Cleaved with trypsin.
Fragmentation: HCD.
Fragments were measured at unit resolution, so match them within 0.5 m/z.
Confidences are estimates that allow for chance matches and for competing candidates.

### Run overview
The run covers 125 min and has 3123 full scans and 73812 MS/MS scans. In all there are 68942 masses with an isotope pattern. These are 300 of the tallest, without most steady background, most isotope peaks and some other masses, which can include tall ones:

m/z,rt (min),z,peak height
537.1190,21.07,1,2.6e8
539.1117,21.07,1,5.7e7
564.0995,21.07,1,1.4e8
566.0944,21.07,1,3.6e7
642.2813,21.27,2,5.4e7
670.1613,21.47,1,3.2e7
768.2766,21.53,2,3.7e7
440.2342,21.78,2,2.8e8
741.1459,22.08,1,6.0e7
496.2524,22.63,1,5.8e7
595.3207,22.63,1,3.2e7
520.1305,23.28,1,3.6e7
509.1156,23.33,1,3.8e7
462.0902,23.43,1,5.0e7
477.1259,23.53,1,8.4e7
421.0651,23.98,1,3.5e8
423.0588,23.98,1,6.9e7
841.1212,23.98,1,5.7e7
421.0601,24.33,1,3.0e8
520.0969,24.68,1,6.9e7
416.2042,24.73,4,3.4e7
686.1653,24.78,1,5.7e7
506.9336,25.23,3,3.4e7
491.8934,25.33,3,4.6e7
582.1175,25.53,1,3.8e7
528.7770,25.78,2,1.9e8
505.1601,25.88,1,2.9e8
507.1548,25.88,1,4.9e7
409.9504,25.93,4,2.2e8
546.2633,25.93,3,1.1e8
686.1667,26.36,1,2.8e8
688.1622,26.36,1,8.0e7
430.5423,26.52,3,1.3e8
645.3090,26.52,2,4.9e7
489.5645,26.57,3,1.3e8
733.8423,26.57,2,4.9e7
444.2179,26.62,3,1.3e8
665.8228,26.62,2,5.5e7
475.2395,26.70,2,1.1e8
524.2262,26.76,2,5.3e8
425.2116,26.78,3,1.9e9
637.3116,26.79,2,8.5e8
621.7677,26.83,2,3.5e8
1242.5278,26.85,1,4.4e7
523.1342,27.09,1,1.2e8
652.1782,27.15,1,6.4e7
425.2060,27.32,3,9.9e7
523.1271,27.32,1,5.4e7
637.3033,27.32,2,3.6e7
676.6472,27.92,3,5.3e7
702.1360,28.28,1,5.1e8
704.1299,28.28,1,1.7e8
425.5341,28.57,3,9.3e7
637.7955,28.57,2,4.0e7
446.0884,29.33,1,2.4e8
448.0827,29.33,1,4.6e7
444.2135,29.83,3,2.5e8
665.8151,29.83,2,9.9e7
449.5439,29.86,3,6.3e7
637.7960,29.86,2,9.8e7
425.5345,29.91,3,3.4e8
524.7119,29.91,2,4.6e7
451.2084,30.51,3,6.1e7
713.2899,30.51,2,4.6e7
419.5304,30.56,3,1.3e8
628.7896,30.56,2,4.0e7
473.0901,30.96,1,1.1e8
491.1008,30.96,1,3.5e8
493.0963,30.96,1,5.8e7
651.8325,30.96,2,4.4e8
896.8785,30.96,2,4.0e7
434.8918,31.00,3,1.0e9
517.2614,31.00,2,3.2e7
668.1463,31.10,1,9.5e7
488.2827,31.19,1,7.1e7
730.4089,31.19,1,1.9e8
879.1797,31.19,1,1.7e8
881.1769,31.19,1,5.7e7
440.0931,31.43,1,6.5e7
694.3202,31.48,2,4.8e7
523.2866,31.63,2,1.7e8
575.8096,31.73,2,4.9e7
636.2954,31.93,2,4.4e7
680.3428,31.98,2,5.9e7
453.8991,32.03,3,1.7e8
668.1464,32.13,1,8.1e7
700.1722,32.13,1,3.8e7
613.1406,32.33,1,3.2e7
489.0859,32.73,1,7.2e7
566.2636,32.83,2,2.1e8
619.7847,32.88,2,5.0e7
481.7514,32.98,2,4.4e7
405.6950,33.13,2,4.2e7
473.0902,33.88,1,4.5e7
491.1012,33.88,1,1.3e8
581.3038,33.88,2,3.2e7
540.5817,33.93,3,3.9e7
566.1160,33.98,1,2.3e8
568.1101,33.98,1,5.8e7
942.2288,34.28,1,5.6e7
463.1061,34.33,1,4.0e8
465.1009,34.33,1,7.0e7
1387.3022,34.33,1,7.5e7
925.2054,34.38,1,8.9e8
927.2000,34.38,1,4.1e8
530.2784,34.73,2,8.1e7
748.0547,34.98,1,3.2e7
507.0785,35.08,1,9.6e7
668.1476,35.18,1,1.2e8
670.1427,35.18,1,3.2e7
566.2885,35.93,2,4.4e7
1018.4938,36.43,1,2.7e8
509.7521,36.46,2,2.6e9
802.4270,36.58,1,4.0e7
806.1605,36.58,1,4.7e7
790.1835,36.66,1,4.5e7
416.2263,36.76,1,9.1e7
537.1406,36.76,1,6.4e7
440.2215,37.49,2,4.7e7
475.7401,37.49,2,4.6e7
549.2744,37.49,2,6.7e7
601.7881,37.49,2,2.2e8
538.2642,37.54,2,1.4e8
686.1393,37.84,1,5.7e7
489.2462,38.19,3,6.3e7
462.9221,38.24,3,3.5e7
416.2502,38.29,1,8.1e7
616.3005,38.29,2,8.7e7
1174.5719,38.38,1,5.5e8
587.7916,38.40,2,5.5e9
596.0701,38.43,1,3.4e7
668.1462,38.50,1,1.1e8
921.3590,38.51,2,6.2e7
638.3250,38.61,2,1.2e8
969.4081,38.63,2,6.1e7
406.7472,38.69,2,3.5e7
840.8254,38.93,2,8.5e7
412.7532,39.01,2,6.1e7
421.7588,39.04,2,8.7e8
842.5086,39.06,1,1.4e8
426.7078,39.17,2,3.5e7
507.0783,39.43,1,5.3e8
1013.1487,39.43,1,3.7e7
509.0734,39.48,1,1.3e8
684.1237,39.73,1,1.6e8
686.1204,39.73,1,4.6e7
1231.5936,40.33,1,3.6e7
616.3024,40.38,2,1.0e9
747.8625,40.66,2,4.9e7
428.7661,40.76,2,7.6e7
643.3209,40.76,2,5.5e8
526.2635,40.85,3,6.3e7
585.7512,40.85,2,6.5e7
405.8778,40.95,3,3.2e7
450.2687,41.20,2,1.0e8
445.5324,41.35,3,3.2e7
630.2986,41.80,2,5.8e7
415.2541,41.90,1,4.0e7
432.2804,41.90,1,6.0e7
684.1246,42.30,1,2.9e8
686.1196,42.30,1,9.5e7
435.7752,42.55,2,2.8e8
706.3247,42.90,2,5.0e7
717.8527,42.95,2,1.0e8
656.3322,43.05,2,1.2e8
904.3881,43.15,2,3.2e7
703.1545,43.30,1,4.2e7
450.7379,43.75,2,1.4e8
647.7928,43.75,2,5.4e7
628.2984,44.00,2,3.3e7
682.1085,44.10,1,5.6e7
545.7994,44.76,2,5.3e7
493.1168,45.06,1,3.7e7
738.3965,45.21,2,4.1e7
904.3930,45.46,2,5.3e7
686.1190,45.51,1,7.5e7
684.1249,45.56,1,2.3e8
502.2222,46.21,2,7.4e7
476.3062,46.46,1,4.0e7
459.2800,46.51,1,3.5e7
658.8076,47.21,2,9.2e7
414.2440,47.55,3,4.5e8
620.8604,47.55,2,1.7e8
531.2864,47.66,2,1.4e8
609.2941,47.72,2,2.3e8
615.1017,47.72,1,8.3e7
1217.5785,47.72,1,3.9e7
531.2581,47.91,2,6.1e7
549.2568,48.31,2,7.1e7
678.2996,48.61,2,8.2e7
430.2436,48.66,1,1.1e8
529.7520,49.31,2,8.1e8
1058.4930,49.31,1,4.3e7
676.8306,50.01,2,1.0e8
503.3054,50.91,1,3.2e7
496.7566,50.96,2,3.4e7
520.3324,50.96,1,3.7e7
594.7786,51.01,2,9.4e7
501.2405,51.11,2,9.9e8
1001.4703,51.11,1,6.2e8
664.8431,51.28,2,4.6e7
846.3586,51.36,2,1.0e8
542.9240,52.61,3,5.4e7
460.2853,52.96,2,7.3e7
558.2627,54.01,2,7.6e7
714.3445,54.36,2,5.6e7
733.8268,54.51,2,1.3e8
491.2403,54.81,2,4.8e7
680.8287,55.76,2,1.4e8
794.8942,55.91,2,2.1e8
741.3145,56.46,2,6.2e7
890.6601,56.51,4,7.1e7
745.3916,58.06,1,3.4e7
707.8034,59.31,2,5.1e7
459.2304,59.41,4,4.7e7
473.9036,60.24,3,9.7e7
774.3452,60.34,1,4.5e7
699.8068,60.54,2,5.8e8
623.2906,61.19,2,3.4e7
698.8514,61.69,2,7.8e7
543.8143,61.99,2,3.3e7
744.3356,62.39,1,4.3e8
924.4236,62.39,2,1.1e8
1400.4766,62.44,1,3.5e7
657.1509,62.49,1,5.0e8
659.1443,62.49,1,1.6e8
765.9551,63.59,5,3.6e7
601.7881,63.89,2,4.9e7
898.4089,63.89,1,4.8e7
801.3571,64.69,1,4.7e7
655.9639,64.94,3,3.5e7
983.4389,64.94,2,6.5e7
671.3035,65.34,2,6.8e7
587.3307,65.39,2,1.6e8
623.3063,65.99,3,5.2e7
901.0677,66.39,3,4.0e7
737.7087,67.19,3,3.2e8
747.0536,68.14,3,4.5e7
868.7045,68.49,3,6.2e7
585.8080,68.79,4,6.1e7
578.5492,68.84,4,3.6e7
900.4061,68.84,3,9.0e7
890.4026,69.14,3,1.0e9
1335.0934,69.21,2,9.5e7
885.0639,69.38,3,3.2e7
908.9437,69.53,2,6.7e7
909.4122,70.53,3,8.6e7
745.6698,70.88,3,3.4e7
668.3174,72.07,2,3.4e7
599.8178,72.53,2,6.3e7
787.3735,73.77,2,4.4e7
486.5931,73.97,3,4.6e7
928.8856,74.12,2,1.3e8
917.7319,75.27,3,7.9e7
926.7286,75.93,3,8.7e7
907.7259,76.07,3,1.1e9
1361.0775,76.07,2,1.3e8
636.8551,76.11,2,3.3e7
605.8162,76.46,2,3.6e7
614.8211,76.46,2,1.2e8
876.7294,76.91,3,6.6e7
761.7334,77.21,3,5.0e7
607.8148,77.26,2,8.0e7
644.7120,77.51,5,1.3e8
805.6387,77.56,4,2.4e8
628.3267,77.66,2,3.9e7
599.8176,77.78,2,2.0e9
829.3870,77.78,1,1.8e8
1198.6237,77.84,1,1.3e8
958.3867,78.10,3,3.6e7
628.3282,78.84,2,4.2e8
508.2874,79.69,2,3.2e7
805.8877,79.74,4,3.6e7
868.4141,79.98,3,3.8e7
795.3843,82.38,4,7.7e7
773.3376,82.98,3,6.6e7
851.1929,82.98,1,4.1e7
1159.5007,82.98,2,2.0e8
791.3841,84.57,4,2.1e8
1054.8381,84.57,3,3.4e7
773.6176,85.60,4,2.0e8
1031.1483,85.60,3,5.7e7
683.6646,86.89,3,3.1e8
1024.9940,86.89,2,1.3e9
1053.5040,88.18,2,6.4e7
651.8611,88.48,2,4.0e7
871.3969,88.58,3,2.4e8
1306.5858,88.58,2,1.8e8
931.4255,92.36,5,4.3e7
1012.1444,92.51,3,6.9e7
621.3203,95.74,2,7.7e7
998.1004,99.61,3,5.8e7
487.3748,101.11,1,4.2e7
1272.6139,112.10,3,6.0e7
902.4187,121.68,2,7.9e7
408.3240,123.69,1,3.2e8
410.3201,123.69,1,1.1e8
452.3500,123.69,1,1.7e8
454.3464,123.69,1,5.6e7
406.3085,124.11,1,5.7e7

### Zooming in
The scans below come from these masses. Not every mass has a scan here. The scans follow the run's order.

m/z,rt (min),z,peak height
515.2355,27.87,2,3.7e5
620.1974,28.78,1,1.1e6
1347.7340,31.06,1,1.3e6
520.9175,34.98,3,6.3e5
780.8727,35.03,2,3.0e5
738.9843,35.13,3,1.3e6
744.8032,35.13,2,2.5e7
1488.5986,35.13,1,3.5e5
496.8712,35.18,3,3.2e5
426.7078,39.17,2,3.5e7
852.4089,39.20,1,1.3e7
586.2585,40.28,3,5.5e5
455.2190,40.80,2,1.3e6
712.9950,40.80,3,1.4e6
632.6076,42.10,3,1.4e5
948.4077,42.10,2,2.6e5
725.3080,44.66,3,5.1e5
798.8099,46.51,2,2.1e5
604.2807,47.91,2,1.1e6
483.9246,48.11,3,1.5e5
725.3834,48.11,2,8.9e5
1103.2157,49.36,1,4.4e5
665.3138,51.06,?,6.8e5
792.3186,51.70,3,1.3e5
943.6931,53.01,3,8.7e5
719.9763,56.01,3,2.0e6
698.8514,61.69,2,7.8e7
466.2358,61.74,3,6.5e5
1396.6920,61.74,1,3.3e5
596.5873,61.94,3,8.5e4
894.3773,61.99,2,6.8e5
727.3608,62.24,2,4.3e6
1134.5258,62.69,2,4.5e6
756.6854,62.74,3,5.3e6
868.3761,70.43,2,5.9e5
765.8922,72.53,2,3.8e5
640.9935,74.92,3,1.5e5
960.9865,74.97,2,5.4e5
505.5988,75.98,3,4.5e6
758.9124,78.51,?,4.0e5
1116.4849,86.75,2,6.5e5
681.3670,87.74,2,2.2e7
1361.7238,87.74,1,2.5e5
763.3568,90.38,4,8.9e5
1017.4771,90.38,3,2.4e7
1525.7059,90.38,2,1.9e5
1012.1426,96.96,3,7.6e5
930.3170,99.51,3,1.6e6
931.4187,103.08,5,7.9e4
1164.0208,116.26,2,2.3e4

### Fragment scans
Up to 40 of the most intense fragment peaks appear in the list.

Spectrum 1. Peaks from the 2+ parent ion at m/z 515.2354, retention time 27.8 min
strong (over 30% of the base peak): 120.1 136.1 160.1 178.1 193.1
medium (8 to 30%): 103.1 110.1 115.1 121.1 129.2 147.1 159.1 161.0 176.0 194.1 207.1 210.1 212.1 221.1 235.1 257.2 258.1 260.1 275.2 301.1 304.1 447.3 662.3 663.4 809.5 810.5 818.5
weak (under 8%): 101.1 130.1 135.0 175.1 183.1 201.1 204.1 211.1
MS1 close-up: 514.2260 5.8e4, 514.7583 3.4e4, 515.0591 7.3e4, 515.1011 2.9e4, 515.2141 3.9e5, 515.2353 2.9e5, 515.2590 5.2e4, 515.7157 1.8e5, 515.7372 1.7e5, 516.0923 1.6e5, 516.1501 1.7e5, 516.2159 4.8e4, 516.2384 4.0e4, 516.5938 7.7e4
Ion assignments: 147.1 y1 +K, 275.2 y2 +Q, 447.3 y4 +GD, 662.3 y6 +SQ, 809.5 y7 +F, 221.1 b2 +GY, 129.2 y1-H2O, 257.2 y2-H2O, 258.1 y2-NH3, 204.1 b2-NH3, 193.1 a2, 120.1 immonium F, 136.1 immonium Y, 663.4 y6 M+1
Call: GYFSQGDQK
Probability: 99%
Lower-ranked matches: none close

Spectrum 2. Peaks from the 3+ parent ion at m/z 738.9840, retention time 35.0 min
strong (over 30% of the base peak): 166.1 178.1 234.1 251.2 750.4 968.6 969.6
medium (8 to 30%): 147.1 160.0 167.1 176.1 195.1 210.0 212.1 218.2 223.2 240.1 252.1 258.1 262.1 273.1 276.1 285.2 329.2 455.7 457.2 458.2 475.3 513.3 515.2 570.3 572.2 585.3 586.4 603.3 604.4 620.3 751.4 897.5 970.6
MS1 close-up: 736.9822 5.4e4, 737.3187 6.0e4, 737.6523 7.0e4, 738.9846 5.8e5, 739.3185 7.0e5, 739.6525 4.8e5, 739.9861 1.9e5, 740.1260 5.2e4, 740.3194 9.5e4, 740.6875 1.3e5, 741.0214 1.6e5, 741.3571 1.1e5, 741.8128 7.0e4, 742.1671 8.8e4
Ion assignments: none
Call: not identified

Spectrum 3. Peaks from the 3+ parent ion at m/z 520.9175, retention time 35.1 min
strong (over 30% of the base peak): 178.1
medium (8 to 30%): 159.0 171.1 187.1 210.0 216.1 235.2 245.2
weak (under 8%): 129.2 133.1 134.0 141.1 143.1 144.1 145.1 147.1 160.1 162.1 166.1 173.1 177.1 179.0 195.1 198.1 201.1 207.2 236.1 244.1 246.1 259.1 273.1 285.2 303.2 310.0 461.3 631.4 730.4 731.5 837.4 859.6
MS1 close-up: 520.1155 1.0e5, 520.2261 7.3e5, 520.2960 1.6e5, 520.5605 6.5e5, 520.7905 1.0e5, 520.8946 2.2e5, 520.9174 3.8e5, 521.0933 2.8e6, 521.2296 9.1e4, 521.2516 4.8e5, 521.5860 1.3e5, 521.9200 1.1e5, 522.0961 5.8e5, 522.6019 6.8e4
Ion assignments: 147.1 y1 +K, 461.3 y4 +KGE, 631.4 y6 +GL, 730.4 y7 +V, 859.6 y8 +E, 187.1 b2 +DA, 244.1 b3 +G, 129.2 y1-H2O, 259.1 y2-NH3, 178.1 b4-H2O(2+), 159.0 a2, 216.1 a3
Call: DAGEEAEEVGLKGEK
Probability: 99%
Lower-ranked matches: none close

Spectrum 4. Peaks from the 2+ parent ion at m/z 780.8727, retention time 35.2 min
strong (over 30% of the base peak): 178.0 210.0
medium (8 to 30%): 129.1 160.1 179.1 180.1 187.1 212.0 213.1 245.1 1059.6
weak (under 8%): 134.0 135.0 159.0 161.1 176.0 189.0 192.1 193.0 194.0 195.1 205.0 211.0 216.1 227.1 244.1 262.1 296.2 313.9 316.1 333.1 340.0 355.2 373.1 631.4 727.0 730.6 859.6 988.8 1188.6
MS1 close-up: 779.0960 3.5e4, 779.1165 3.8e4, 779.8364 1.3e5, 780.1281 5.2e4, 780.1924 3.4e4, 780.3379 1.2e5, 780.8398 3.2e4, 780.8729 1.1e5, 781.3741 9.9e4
The same neutral mass as scan 3, in a different charge state and at about the same time. The peaks in common include that scan's b2, b3, y6, y7 and y8.
Ion assignments: 333.1 y3 +GEK, 631.4 y6 +GLK, 730.6 y7 +V, 859.6 y8 +E, 1059.6 y10 +AE, 1188.6 y11 +E, 187.1 b2 +DA, 244.1 b3 +G, 373.1 b4 +E, 129.1 y1-H2O, 316.1 y3-NH3, 227.1 b3-NH3, 355.2 b4-H2O, 159.0 a2, 216.1 a3
Call: DAGEEAEEVGLKGEK
Probability: 99%
Lower-ranked matches: none close

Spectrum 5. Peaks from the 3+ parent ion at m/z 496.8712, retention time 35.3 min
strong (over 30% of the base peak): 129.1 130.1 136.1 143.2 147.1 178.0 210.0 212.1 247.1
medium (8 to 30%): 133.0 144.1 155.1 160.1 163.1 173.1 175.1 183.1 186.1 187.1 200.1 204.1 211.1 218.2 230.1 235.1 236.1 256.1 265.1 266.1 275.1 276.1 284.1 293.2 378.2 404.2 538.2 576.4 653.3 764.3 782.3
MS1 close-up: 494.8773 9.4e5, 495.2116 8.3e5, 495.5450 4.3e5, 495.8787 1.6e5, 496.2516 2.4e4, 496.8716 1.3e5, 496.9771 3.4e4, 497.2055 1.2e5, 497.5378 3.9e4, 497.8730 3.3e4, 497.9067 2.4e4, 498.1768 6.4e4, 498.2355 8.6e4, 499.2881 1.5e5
Ion assignments: 147.1 y1 +K, 218.2 y2 +A, 378.2 y3 +C(cam), 538.2 y4 +C(cam), 653.3 y5 +D, 782.3 y6 +E, 293.2 b2 +EY, 247.1 b4(2+) +EA, 129.1 y1-H2O, 130.1 y1-NH3, 200.1 y2-H2O, 275.1 b2-H2O, 404.2 b3-H2O, 265.1 a2, 136.1 immonium Y
Call: EYEATLEDC(cam)C(cam)AK
Probability: 99%
Lower-ranked matches: none close

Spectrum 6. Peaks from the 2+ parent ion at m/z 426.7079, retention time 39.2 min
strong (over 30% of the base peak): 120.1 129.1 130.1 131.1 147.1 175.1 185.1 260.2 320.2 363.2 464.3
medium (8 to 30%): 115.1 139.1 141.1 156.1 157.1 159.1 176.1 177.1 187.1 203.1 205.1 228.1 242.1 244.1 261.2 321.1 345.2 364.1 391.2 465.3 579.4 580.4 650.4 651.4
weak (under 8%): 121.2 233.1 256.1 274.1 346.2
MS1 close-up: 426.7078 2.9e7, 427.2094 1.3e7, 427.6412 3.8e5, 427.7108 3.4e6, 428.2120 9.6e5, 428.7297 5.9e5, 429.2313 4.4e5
Ion assignments: 147.1 y1 +K, 260.2 y2 +L, 464.3 y4 +GF, 233.1 y4(2+), 579.4 y5 +D, 650.4 y6 +A, 203.1 b2 +DS, 274.1 b3 +A, 129.1 y1-H2O, 130.1 y1-NH3, 242.1 y2-H2O, 185.1 b2-H2O, 256.1 b3-H2O, 175.1 a2, 120.1 immonium F, 465.3 y4 M+1, 580.4 y5 M+1
Call: DSADGFLK
Probability: 99%
Lower-ranked matches: none close

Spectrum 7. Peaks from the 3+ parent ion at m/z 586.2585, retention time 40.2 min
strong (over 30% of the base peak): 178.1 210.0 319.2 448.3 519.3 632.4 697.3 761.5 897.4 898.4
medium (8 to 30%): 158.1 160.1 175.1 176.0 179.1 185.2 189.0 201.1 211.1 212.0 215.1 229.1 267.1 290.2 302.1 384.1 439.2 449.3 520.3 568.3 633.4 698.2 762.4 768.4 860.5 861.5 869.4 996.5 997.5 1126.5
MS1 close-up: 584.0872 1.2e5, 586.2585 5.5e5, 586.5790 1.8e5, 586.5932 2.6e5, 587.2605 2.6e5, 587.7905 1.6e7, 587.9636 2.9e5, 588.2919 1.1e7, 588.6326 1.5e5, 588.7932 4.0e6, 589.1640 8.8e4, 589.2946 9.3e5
Ion assignments: 175.1 y1 +R, 319.2 y3 +SG, 160.1 y3(2+), 448.3 y4 +E, 519.3 y5 +A, 632.4 y6 +L, 761.5 y7 +E, 860.5 y8 +V, 267.1 b2 +HE, 439.2 b4 +GD, 568.3 b5 +E, 697.3 b6 +E, 768.4 b7 +A, 897.4 b8 +E, 996.5 b9 +V, 158.1 y1-NH3, 215.1 y2-NH3, 302.1 y3-NH3, 520.3 y5 M+1, 633.4 y6 M+1, 698.2 b6 M+1, 762.4 y7 M+1, 861.5 y8 M+1, 898.4 b8 M+1, 997.5 b9 M+1
Call: HEGDEEAEVELAESGR
Probability: 99%
Lower-ranked matches: none close

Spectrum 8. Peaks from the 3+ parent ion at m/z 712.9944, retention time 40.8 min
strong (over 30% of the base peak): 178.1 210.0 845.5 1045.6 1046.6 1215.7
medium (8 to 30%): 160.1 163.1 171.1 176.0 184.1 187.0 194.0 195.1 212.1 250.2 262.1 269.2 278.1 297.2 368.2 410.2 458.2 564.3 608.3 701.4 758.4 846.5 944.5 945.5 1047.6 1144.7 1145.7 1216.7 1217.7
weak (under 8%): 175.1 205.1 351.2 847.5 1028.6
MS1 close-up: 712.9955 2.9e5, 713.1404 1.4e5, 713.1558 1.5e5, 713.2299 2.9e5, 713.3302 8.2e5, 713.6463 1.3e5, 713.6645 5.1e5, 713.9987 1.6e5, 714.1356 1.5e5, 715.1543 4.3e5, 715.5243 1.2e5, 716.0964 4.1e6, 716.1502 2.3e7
Ion assignments: 175.1 y1 +R, 564.3 y4 +TC(cam)Q, 701.4 y5 +H, 351.2 y5(2+), 758.4 y6 +G, 845.5 y7 +S, 944.5 y8 +V, 1045.6 y9 +T, 1144.7 y10 +V, 1215.7 y11 +A, 608.3 b6, 1028.6 y9-NH3, 184.1 b3-H2O, 846.5 y7 M+1, 945.5 y8 M+1, 1046.6 y9 M+1, 1145.7 y10 M+1, 1216.7 y11 M+1
Call: GSGENYGGTVAVTVSGHTC(cam)QR
Probability: 99%
Lower-ranked matches: none close

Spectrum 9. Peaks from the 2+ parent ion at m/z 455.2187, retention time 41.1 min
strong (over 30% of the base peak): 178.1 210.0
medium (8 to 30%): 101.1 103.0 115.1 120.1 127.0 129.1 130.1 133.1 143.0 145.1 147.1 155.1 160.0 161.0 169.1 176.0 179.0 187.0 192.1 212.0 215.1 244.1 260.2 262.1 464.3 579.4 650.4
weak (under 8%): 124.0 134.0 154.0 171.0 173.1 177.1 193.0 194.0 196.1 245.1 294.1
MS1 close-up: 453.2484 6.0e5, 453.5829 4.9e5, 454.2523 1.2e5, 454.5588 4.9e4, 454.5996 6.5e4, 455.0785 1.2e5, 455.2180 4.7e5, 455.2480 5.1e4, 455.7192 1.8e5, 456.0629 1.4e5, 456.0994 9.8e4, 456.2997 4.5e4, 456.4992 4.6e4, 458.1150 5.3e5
Ion assignments: 147.1 y1 +K, 464.3 y4 +GFL, 579.4 y5 +D, 650.4 y6 +A, 173.1 b1 +(cam)-D, 129.1 y1-H2O, 145.1 a1, 260.2 b2 or y2, 120.1 immonium F
Call: (cam)-DSADGFLK
Probability: 35%
Lower-ranked matches: none close

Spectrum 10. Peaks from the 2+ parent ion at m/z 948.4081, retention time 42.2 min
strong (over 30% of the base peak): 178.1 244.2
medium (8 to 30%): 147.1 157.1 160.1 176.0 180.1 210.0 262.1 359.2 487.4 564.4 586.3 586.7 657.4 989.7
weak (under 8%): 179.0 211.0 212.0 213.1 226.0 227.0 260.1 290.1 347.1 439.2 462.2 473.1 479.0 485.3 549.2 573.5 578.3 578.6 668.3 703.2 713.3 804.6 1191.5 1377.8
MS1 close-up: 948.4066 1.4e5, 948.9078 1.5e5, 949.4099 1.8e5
Ion assignments: 147.1 y1 +K, 487.4 y4 +QDP, 586.3 y5 +V, 657.4 y6 +A, 804.6 y7 +F, 989.7 y10 +GGA, 1191.5 y12 +DS, 1377.8 y14 +EG, 157.1 b2 +GV, 244.2 y2 or a3, 359.2 b4 or y3
Call: GVDSC(cam)EGDSGGAFAVQDPK
Probability: 99%
Lower-ranked matches: none close

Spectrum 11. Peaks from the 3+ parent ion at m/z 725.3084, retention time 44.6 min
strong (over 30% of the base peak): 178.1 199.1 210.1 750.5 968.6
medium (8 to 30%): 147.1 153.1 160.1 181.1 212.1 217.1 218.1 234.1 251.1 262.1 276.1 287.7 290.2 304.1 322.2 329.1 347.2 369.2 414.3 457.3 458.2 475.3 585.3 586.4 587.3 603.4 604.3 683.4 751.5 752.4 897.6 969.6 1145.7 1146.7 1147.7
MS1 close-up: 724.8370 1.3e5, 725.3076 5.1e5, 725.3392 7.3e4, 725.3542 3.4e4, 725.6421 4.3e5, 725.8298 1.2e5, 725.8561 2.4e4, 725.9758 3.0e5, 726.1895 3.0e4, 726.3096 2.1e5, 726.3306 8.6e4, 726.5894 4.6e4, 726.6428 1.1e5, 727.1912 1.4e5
Ion assignments: 147.1 y1 +K, 218.1 y2 +A, 347.2 y3 +E, 475.3 y4 +Q, 603.4 y5 +Q, 750.5 y6 +F, 897.6 y7 +F, 968.6 y8 +A, 251.1 b2 +IH, 212.1 b4(2+) +GN, 683.4 b6 +TC(cam), 457.3 y4-H2O, 458.2 y4-NH3, 585.3 y5-H2O, 586.4 y5-NH3, 290.2 b3-H2O, 752.4 b7-H2O, 751.5 y6 M+1, 969.6 y8 M+1
Call: IHGNTC(cam)SM(ox)C(cam)EAFFQQEAK
Probability: 99%
Lower-ranked matches: none close

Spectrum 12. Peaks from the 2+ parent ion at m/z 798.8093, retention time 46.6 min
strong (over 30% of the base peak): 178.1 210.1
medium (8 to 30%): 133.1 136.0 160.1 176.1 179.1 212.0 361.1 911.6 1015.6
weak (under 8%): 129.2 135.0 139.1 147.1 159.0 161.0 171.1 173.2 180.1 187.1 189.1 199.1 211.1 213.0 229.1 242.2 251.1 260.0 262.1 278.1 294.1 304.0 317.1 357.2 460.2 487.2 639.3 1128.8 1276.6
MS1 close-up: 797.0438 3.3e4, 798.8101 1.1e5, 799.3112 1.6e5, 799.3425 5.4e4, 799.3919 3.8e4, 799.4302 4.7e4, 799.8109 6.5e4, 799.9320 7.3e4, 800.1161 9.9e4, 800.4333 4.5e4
Ion assignments: 147.1 y1 +K, 317.1 y3 +AV, 911.6 y8, 1276.6 y11 +SDY, 129.2 y1-H2O, 229.1 y2-NH3, 133.1 a1, 136.0 immonium Y
Call: C(cam)C(cam)SDYGTFC(cam)EAVK
Probability: 90%
Lower-ranked matches: none close

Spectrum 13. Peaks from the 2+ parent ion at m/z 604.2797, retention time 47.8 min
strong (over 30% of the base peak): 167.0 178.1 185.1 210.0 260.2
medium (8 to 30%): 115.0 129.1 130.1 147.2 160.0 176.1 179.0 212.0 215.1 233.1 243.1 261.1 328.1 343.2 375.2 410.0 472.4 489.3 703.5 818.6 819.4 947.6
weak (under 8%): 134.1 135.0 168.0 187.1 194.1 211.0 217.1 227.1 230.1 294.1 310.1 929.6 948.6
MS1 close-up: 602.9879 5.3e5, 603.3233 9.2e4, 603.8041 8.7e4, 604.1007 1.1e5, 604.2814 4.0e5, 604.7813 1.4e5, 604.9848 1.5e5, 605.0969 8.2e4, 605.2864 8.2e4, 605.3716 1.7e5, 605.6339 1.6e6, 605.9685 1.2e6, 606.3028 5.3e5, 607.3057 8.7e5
Ion assignments: 147.2 y1 +K, 260.2 y2 +L, 375.2 y3 +D, 489.3 y4 +N, 703.5 y6 +TL, 818.6 y7 +D, 410.0 y7(2+), 947.6 y8 +E, 261.1 b2 +EM, 129.1 y1-H2O, 472.4 y4-NH3, 343.2 y6-H2O(2+), 929.6 y8-H2O, 243.1 b2-H2O, 233.1 a2, 948.6 y8 M+1
Call: EMEDTLNDLK
Probability: 99%
Lower-ranked matches: none close

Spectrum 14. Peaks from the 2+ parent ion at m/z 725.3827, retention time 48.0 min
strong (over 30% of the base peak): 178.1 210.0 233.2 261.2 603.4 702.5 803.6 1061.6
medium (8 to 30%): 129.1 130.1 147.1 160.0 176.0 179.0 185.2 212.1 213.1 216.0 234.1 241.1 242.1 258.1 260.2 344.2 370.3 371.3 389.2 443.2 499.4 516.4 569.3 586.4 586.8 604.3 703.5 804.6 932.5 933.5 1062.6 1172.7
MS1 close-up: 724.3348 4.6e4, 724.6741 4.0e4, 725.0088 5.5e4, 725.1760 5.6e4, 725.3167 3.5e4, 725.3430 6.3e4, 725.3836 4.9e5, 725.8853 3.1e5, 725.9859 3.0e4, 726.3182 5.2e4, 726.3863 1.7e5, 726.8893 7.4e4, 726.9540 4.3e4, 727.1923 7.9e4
Ion assignments: 147.1 y1 +K, 260.2 y2 +I, 516.4 y4 +QQ, 603.4 y5 +S, 702.5 y6 +V, 803.6 y7 +T, 932.5 y8 +E, 1061.6 y9 +E, 261.2 b2 +FL, 389.2 b3 +Q, 1062.6 b9, 129.1 y1-H2O, 370.3 y3-H2O, 499.4 y4-NH3, 233.2 a2, 371.3 b3-H2O or y3-NH3, 586.4 y5-NH3 or y10-H2O(2+), 604.3 y5 M+1, 703.5 y6 M+1, 804.6 y7 M+1, 933.5 y8 M+1
Call: FLQEETVSQQIK
Probability: 99%
Lower-ranked matches: none close

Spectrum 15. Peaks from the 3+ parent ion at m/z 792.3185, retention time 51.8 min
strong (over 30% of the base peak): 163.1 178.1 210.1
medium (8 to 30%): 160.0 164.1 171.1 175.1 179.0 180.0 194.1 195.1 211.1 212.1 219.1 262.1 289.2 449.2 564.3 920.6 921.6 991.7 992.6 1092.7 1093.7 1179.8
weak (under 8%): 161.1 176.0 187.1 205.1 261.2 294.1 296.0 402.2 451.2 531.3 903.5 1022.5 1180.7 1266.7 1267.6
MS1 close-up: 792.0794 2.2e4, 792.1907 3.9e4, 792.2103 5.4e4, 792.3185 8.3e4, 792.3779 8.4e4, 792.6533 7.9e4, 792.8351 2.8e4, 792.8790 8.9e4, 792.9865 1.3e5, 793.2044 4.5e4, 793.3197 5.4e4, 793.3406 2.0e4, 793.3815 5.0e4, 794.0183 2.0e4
Ion assignments: none
Call: unknown

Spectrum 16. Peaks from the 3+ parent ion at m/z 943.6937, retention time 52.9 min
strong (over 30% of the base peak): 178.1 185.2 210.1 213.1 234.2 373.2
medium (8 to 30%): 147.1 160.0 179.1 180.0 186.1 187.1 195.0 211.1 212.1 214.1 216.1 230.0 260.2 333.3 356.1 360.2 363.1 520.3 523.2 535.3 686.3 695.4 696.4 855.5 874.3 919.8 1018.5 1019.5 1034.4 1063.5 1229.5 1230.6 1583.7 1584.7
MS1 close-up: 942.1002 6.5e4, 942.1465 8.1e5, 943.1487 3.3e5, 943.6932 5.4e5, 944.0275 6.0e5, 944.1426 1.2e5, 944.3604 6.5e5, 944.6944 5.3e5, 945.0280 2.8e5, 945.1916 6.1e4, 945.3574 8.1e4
Ion assignments: 147.1 y1 +K, 234.2 y2 +S, 333.3 y3 +V, 535.3 y5 +SD, 695.4 y6 +C(cam), 855.5 y7 +C(cam), 1018.5 y8 +Y, 1583.7 y12, 213.1 b2 +LV, 373.2 b3 +C(cam), 216.1 y2-H2O, 874.3 b7-H2O, 1034.4 b8-H2O, 185.2 a2, 1019.5 y8 M+1, 1584.7 y12 M+1
Call: LVC(cam)PDFC(cam)C(cam)GHC(cam)YNQYC(cam)C(cam)SDVSK
Probability: 90%
Lower-ranked matches: none close

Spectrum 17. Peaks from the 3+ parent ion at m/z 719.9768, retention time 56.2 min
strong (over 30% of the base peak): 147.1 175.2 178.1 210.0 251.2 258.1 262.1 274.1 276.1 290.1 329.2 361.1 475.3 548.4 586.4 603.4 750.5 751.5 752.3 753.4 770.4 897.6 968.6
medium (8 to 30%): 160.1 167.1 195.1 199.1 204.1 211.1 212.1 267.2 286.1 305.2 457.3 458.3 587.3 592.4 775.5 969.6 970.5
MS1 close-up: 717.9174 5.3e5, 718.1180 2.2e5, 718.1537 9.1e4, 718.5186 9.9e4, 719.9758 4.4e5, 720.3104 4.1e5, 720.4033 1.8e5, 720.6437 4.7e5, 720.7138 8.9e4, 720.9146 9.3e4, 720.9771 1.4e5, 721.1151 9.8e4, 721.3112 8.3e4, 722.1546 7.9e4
Against scan 11, this peptide measures about 15.99 Da lighter. The peaks in common include that scan's b2, y1, y4, y5, y6 and y8.
Ion assignments: 147.1 y1 +K, 475.3 y4 +QEA, 603.4 y5 +Q, 750.5 y6 +F, 968.6 y8 +AF, 251.2 b2 +IH, 262.1 b5(2+) +GNT, 770.4 b7 +C(cam)S, 457.3 y4-H2O, 458.3 y4-NH3, 752.3 b7-H2O, 897.6 y7 or b15-H2O(2+), 753.4 b7-H2O M+1, 969.6 y8 M+1
Call: IHGNTC(cam)SMC(cam)EAFFQQEAK
Probability: 99%
Lower-ranked matches: none close

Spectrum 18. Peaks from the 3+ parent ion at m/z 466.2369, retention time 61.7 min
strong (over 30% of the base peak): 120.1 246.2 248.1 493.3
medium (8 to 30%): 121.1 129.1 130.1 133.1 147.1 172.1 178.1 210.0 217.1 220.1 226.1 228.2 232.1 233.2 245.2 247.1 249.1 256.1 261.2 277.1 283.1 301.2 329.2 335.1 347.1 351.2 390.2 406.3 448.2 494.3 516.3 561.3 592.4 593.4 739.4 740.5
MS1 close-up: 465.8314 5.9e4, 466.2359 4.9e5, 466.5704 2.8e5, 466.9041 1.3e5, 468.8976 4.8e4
Ion assignments: 147.1 y1 +K, 246.2 y2 +V, 406.3 y3 +C(cam), 493.3 y4 +S, 592.4 y5 +V, 739.4 y6 +F, 261.2 b2 +IF, 390.2 b3 +E, 561.3 b5 +NG, 129.1 y1-H2O, 233.2 a2, 120.1 immonium F, 494.3 y4 M+1, 593.4 y5 M+1, 740.5 y6 M+1
Call: IFENGPFVSC(cam)VK
Probability: 99%
Lower-ranked matches: none close

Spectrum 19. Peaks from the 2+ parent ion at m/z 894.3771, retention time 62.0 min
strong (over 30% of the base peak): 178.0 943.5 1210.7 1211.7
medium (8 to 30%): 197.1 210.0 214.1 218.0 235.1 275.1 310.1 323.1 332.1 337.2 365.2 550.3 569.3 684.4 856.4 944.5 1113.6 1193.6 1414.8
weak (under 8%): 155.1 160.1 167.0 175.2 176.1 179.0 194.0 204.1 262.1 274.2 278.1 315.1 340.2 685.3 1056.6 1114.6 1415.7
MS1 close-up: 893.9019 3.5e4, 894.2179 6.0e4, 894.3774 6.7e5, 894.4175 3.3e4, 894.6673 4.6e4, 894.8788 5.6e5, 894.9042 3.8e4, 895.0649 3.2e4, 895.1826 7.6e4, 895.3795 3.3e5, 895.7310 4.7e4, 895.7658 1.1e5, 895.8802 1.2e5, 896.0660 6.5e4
Ion assignments: 175.2 y1 +R, 262.1 y2 +S, 569.3 y4 +C(cam)F, 684.4 y5 +D, 856.4 y7 +GD, 943.5 y8 +S, 1056.6 y9 +I, 1113.6 y10 +G, 1210.7 y11 +P, 1414.8 y13 +GF, 214.1 b2 +VN, 1193.6 y11-NH3, 197.1 b2-NH3, 550.3 a5, 685.3 y5 M+1, 944.5 y8 M+1, 1114.6 y10 M+1, 1211.7 y11 M+1, 1415.7 y13 M+1
Call: VNC(cam)GFPGISGDDC(cam)FSR
Probability: 99%
Lower-ranked matches: none close

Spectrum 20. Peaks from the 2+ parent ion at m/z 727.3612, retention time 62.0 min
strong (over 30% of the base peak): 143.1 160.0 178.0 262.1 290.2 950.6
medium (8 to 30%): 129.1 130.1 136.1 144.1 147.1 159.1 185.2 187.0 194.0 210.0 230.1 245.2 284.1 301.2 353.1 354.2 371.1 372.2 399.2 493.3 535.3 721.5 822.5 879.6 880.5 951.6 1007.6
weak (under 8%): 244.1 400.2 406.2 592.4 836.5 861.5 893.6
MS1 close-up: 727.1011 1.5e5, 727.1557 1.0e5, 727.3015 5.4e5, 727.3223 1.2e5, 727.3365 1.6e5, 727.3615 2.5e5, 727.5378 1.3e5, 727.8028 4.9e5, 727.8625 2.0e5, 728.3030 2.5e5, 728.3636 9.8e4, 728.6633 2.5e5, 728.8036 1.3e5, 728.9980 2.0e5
Ion assignments: 147.1 y1 +K, 406.2 y3 +C(cam)V, 493.3 y4 +S, 592.4 y5 +V, 836.5 y7 +PF, 893.6 y8 +G, 1007.6 y9 +N, 129.1 y1-H2O, 130.1 y1-NH3, 721.5 y6-H2O, 143.1 a1, 290.2 a2
Call: (cam)-IFENGPFVSC(cam)VK
Probability: 35%
Lower-ranked matches: IFE(cam)NGPFVSC(cam)VK (5%)
The peaks do not settle the modification site.

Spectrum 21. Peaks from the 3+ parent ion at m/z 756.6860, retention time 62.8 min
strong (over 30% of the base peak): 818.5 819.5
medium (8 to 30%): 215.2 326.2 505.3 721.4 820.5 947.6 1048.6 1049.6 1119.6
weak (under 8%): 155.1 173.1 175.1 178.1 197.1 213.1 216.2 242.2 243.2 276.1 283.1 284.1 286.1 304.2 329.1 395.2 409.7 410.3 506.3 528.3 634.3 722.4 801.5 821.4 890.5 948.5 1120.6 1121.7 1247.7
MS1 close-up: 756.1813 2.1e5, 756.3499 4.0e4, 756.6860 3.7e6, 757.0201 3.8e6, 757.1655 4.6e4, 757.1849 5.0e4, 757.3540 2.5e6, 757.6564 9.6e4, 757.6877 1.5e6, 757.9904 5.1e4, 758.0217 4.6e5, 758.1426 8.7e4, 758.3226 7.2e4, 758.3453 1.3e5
Ion assignments: 175.1 y1 +R, 505.3 y4 +AC(cam)V, 634.3 y5 +E, 721.4 y6 +S, 818.5 y7 +P, 409.7 y7(2+), 947.6 y8 +E, 1048.6 y9 +T, 1119.6 y10 +A, 1247.7 y11 +Q, 243.2 b2 +EI, 801.5 y7-NH3, 326.2 b3-H2O, 528.3 b5-H2O, 890.5 b8-H2O, 215.2 a2, 506.3 y4 M+1, 722.4 y6 M+1, 819.5 y7 M+1, 948.5 y8 M+1, 1049.6 y9 M+1, 1120.6 y10 M+1
Call: EITSDFQSLQATEPSEAC(cam)VR
Probability: 99%
Lower-ranked matches: none close

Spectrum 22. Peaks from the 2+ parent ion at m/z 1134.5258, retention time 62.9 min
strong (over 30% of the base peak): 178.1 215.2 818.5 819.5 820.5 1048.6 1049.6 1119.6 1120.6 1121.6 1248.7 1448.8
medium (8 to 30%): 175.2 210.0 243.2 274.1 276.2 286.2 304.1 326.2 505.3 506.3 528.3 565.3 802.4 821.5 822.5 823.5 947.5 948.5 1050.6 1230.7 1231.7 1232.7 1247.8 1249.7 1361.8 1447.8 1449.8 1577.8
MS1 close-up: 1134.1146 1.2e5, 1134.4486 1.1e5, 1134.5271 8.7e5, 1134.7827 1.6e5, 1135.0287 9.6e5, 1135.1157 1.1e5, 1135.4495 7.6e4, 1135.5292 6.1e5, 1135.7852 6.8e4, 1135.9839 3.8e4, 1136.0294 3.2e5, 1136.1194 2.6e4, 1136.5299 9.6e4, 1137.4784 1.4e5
The same neutral mass as scan 21, in a different charge state and at about the same time. Recurring here: that scan's b2, y1, y4, y7, y8, y9, y10 and y11.
Ion assignments: 175.2 y1 +R, 274.1 y2 +V, 505.3 y4 +AC(cam), 818.5 y7 +PSE, 947.5 y8 +E, 1048.6 y9 +T, 1119.6 y10 +A, 1247.8 y11 +Q, 1447.8 y13 +SL, 243.2 b2 +EI, 821.5 b7, 1230.7 y11-NH3, 326.2 b3-H2O, 528.3 b5-H2O, 215.2 a2
Call: EITSDFQSLQATEPSEAC(cam)VR
Probability: 99%
Lower-ranked matches: none close

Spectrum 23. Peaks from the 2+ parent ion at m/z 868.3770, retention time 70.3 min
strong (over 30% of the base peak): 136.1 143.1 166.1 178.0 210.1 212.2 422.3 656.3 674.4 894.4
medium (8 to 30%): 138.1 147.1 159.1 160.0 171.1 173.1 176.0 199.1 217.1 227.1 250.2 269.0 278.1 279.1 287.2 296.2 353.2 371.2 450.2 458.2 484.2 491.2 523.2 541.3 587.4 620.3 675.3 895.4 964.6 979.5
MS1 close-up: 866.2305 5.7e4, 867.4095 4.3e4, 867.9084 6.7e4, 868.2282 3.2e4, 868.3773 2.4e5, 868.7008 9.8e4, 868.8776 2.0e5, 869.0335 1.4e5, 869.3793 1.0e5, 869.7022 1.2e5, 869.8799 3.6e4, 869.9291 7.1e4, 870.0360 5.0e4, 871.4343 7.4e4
Ion assignments: 166.1 y1 +F, 173.1 b2 +AT, 287.2 b3 +N, 450.2 b4 +Y, 269.0 b3-H2O, 422.3 a4, 136.1 immonium Y
Call: ATNYNPGSESTDYGIF
Probability: 80%
Lower-ranked matches: none close

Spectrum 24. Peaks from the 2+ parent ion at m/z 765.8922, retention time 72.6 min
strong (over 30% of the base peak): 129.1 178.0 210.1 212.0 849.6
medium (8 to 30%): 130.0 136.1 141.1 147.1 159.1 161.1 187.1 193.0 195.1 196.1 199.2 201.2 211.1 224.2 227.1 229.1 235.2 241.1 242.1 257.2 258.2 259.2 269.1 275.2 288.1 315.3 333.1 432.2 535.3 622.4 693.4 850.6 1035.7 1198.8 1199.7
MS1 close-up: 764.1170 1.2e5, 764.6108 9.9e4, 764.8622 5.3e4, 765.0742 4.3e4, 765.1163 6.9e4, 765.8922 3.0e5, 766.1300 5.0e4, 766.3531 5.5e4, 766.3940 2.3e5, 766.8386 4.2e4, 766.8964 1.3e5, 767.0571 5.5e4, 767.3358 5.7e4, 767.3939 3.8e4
Ion assignments: 147.1 y1 +K, 275.2 y2 +Q, 535.3 y4 +FL, 622.4 y5 +S, 693.4 y6 +A, 849.6 y8 +GV, 1035.7 y9 +W, 1198.8 y10 +Y, 333.1 b2 +(cam)-M(ox)K, 129.1 y1-H2O, 257.2 y2-H2O, 258.2 y2-NH3, 315.3 b2-H2O, 136.1 immonium Y, 159.1 immonium W, 850.6 y8 M+1
Call: (cam)-M(ox)KYWGVASFLQK
Probability: 70%
Lower-ranked matches: M(ox)K(cam)YWGVASFLQK (5%)
The peaks do not settle the modification site.

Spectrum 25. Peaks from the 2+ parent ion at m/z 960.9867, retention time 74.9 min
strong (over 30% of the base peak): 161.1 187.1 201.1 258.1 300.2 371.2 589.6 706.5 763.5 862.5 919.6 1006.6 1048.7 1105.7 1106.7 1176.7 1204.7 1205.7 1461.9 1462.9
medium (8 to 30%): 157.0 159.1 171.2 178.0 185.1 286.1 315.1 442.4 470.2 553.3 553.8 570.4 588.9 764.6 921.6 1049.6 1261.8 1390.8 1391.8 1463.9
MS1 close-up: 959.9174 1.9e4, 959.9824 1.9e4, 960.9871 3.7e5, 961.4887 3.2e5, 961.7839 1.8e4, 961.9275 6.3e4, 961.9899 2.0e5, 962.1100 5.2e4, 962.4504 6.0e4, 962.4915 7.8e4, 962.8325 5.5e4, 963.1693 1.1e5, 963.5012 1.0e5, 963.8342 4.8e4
Ion assignments: 161.1 y2 +AA, 157.0 b2 +VG, 286.1 b3 +E, 470.2 b5 +AI, 706.5 b7 +VH, 763.5 b8 +G, 862.5 b9 +V, 919.6 b10 +G, 1048.7 b11 +E, 1105.7 b12 +G, 553.3 b12(2+), 1204.7 b13 +V, 1261.8 b14 +G, 1390.8 b15 +E, 1461.9 b16 +A, 258.1 a3, 442.4 a5, 764.6 b8 M+1, 1049.6 b11 M+1, 1106.7 b12 M+1, 1205.7 b13 M+1, 1391.8 b15 M+1, 1462.9 b16 M+1
Call: VGEAIVHGVGEGVGEALGEAA
Probability: 99%
Lower-ranked matches: none close

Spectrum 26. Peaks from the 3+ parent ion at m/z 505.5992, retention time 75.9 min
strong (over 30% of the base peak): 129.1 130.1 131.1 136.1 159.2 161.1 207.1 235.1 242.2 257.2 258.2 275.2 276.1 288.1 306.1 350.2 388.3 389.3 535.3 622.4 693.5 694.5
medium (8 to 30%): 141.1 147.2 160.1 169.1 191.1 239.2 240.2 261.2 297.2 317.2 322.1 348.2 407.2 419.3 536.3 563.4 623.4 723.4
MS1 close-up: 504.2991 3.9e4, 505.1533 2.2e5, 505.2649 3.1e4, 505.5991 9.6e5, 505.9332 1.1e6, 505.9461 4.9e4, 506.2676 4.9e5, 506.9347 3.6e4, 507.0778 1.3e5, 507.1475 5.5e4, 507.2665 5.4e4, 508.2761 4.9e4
Ion assignments: 147.2 y1 +K, 275.2 y2 +Q, 388.3 y3 +L, 535.3 y4 +F, 622.4 y5 +S, 693.5 y6 +A, 317.2 b2 +(cam)-MK, 723.4 b5 +YWG, 129.1 y1-H2O, 257.2 y2-H2O, 161.1 a1, 136.1 immonium Y, 159.2 immonium W, 536.3 y4 M+1, 623.4 y5 M+1, 694.5 y6 M+1
Call: (cam)-MKYWGVASFLQK
Probability: 50%
Lower-ranked matches: M(cam)KYWGVASFLQK (20%); MK(cam)YWGVASFLQK (5%)
The peaks do not settle the modification site.

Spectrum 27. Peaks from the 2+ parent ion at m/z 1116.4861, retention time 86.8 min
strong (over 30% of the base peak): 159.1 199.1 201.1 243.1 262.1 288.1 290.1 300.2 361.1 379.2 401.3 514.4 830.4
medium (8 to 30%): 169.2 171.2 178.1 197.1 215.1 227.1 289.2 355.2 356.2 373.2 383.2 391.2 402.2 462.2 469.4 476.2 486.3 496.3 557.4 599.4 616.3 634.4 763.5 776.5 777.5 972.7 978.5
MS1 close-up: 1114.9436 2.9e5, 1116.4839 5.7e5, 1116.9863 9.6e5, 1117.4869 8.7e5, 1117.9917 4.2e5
Ion assignments: 379.2 y3 +C(cam)EA, 159.1 b2 +TG, 288.1 b3 +E, 401.3 b4 +L, 514.4 b5 +I, 776.5 b7 +FD, 201.1 y2-H2O, 462.2 y4-H2O, 383.2 b4-H2O, 496.3 b5-H2O, 373.2 a4, 486.3 a5, 402.2 b4 M+1
Call: TGELIFDPVSASDTGDFTC(cam)EA
Probability: 90%
Lower-ranked matches: none close

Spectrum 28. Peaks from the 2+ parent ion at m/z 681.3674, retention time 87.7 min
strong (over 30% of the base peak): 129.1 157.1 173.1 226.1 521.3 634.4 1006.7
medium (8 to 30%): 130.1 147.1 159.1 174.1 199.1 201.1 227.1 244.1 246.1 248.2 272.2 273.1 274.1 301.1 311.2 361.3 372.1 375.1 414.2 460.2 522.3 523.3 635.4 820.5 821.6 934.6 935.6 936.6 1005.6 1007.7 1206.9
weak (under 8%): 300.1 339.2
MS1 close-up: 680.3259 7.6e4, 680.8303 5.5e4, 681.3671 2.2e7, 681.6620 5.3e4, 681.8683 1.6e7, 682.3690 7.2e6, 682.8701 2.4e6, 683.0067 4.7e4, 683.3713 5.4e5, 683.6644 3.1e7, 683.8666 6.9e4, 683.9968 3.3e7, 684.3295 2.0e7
Ion assignments: 147.1 y1 +K, 248.2 y2 +T, 361.3 y3 +L, 521.3 y4 +C(cam), 634.4 y5 +L, 820.5 y6 +W, 934.6 y7 +N, 1005.6 y8 +A, 157.1 b2 +GV, 244.1 b3 +S, 226.1 b3-H2O, 339.2 b4-H2O, 129.1 a2, 159.1 immonium W
Call: GVSLANWLC(cam)LTK
Probability: 99%
Lower-ranked matches: none close

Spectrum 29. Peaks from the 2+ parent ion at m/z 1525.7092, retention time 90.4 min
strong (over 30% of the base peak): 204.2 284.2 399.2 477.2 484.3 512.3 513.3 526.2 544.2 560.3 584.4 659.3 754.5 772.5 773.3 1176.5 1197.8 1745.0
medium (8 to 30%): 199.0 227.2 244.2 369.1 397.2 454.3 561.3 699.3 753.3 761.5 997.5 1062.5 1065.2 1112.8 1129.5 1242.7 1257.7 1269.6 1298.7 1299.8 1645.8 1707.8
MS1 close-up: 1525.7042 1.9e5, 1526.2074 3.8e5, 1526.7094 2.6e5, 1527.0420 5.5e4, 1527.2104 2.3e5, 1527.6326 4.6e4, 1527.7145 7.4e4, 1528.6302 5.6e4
Ion assignments: 477.2 y5, 761.5 y7 +HM(ox), 1176.5 y11, 399.2 b4, 512.3 b5 +L, 659.3 b6 +F, 772.5 b7 +L, 1129.5 b10 +QDN, 1242.7 b11 +I, 997.5 b9-H2O, 484.3 a5, 773.3 b7 M+1
Call: DPEGLFLQDNIVAEFSVDENGHM(ox)SATAK
Probability: 90%
Lower-ranked matches: none close

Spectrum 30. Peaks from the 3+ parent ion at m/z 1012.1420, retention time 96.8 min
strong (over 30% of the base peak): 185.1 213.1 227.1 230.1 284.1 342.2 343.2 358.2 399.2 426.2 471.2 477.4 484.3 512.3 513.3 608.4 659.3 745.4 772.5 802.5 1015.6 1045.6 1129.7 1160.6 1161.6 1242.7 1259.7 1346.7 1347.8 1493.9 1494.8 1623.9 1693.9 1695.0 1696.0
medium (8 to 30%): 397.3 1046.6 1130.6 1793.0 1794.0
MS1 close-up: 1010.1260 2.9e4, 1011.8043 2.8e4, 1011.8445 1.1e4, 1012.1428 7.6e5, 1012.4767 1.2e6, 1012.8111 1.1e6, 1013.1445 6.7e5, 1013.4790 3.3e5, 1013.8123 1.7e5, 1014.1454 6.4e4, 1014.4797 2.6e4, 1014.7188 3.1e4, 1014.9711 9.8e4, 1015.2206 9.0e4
Against scan 29, the neutral mass is about 16.00 Da lighter. Shared peaks include scan 29's b4, b5, b6, b7, b10, b11 and y5. Shifted by that mass: that scan's y7 to 745.4, y11 to 1160.6.
Ion assignments: 477.4 y5, 608.4 y6 +M, 745.4 y7 +H, 802.5 y8 +G, 1045.6 y10 +EN, 1160.6 y11 +D, 1259.7 y12 +V, 1346.7 y13 +S, 1493.9 y14 +F, 1693.9 y16 +AE, 1793.0 y17 +V, 213.1 b2 +DP, 342.2 b3 +E, 399.2 b4 +G, 512.3 b5 +L, 659.3 b6 +F, 772.5 b7 +L, 1015.6 b9 +QD, 1129.7 b10 +N, 1242.7 b11 +I, 185.1 a2, 513.3 b5 M+1, 1046.6 y10 M+1, 1130.6 b10 M+1, 1161.6 y11 M+1, 1347.8 y13 M+1, 1494.8 y14 M+1, 1695.0 y16 M+1, 1794.0 y17 M+1
Call: DPEGLFLQDNIVAEFSVDENGHMSATAK
Probability: 98%
Lower-ranked matches: none close

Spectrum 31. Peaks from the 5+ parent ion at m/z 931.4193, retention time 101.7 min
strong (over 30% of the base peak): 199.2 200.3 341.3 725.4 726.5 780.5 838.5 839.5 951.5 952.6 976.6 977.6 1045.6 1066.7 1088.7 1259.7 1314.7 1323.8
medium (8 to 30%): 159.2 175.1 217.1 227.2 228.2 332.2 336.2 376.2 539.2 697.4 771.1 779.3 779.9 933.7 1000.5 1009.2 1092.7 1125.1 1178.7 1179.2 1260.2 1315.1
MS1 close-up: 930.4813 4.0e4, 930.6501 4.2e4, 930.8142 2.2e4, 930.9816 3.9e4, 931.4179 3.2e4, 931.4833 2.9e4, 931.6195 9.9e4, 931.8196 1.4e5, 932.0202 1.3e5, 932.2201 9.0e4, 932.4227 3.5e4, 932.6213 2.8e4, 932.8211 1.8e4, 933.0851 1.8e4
Ion assignments: 1045.6 y16(2+), 1179.2 y28(3+), 199.2 b2 +VV, 725.4 b19(3+), 1260.2 b31(3+), 341.3 b3-H2O, 1000.5 b9-H2O, 159.2 immonium W
Call: VVC(cam)DGAYRPVC(cam)AHDGHTYDNDC(cam)WRQQAEC(cam)QQQRSIPM(ox)K picked at isotope +1
Probability: 30%
Lower-ranked matches: none close

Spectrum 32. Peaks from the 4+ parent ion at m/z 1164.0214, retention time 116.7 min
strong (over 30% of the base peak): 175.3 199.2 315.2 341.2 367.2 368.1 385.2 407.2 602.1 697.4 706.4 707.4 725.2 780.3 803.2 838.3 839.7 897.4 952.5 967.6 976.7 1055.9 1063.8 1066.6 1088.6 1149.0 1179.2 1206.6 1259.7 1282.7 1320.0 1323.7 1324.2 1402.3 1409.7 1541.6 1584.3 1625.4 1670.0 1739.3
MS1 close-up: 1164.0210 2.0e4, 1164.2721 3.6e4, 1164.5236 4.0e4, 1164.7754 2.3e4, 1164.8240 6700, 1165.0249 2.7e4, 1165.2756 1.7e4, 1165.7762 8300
Ion assignments: none
Call: unassigned

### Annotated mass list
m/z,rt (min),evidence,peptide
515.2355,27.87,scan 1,GYFSQGDQK
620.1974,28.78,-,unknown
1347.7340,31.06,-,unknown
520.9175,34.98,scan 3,DAGEEAEEVGLKGEK
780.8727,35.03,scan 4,DAGEEAEEVGLKGEK
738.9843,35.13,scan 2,unknown
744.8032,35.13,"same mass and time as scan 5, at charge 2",EYEATLEDC(cam)C(cam)AK
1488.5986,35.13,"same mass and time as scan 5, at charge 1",EYEATLEDC(cam)C(cam)AK
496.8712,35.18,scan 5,EYEATLEDC(cam)C(cam)AK
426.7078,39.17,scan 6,DSADGFLK
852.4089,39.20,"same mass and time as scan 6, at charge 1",DSADGFLK
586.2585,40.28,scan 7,HEGDEEAEVELAESGR
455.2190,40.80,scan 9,(cam)-DSADGFLK (only a guess)
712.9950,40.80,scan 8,GSGENYGGTVAVTVSGHTC(cam)QR
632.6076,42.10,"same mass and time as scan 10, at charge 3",GVDSC(cam)EGDSGGAFAVQDPK
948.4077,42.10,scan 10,GVDSC(cam)EGDSGGAFAVQDPK
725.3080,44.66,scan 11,IHGNTC(cam)SM(ox)C(cam)EAFFQQEAK
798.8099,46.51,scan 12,C(cam)C(cam)SDYGTFC(cam)EAVK
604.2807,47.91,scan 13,EMEDTLNDLK
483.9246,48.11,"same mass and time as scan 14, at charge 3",FLQEETVSQQIK
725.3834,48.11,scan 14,FLQEETVSQQIK
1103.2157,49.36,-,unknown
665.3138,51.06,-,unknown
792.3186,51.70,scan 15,unknown
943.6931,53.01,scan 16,LVC(cam)PDFC(cam)C(cam)GHC(cam)YNQYC(cam)C(cam)SDVSK
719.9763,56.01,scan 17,IHGNTC(cam)SMC(cam)EAFFQQEAK
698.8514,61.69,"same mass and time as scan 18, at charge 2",IFENGPFVSC(cam)VK
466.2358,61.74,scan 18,IFENGPFVSC(cam)VK
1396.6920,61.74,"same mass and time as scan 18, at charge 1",IFENGPFVSC(cam)VK
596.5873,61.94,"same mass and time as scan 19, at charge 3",VNC(cam)GFPGISGDDC(cam)FSR
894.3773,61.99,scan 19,VNC(cam)GFPGISGDDC(cam)FSR
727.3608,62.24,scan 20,(cam)-IFENGPFVSC(cam)VK (only a guess)
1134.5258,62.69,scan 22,EITSDFQSLQATEPSEAC(cam)VR
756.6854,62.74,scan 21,EITSDFQSLQATEPSEAC(cam)VR
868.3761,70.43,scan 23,ATNYNPGSESTDYGIF (uncertain)
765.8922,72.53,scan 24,(cam)-M(ox)KYWGVASFLQK (uncertain)
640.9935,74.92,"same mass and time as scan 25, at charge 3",VGEAIVHGVGEGVGEALGEAA
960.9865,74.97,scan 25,VGEAIVHGVGEGVGEALGEAA
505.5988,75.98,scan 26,(cam)-MKYWGVASFLQK (uncertain)
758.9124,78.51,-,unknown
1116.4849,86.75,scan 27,TGELIFDPVSASDTGDFTC(cam)EA
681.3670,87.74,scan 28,GVSLANWLC(cam)LTK
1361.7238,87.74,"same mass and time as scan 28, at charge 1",GVSLANWLC(cam)LTK
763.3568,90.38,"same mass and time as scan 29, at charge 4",DPEGLFLQDNIVAEFSVDENGHM(ox)SATAK
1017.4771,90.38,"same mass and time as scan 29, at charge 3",DPEGLFLQDNIVAEFSVDENGHM(ox)SATAK
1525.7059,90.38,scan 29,DPEGLFLQDNIVAEFSVDENGHM(ox)SATAK
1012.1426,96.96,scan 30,DPEGLFLQDNIVAEFSVDENGHMSATAK
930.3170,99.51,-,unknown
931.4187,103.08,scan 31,VVC(cam)DGAYRPVC(cam)AHDGHTYDNDC(cam)WRQQAEC(cam)QQQRSIPM(ox)K picked at isotope +1 (only a guess)
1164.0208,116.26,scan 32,unknown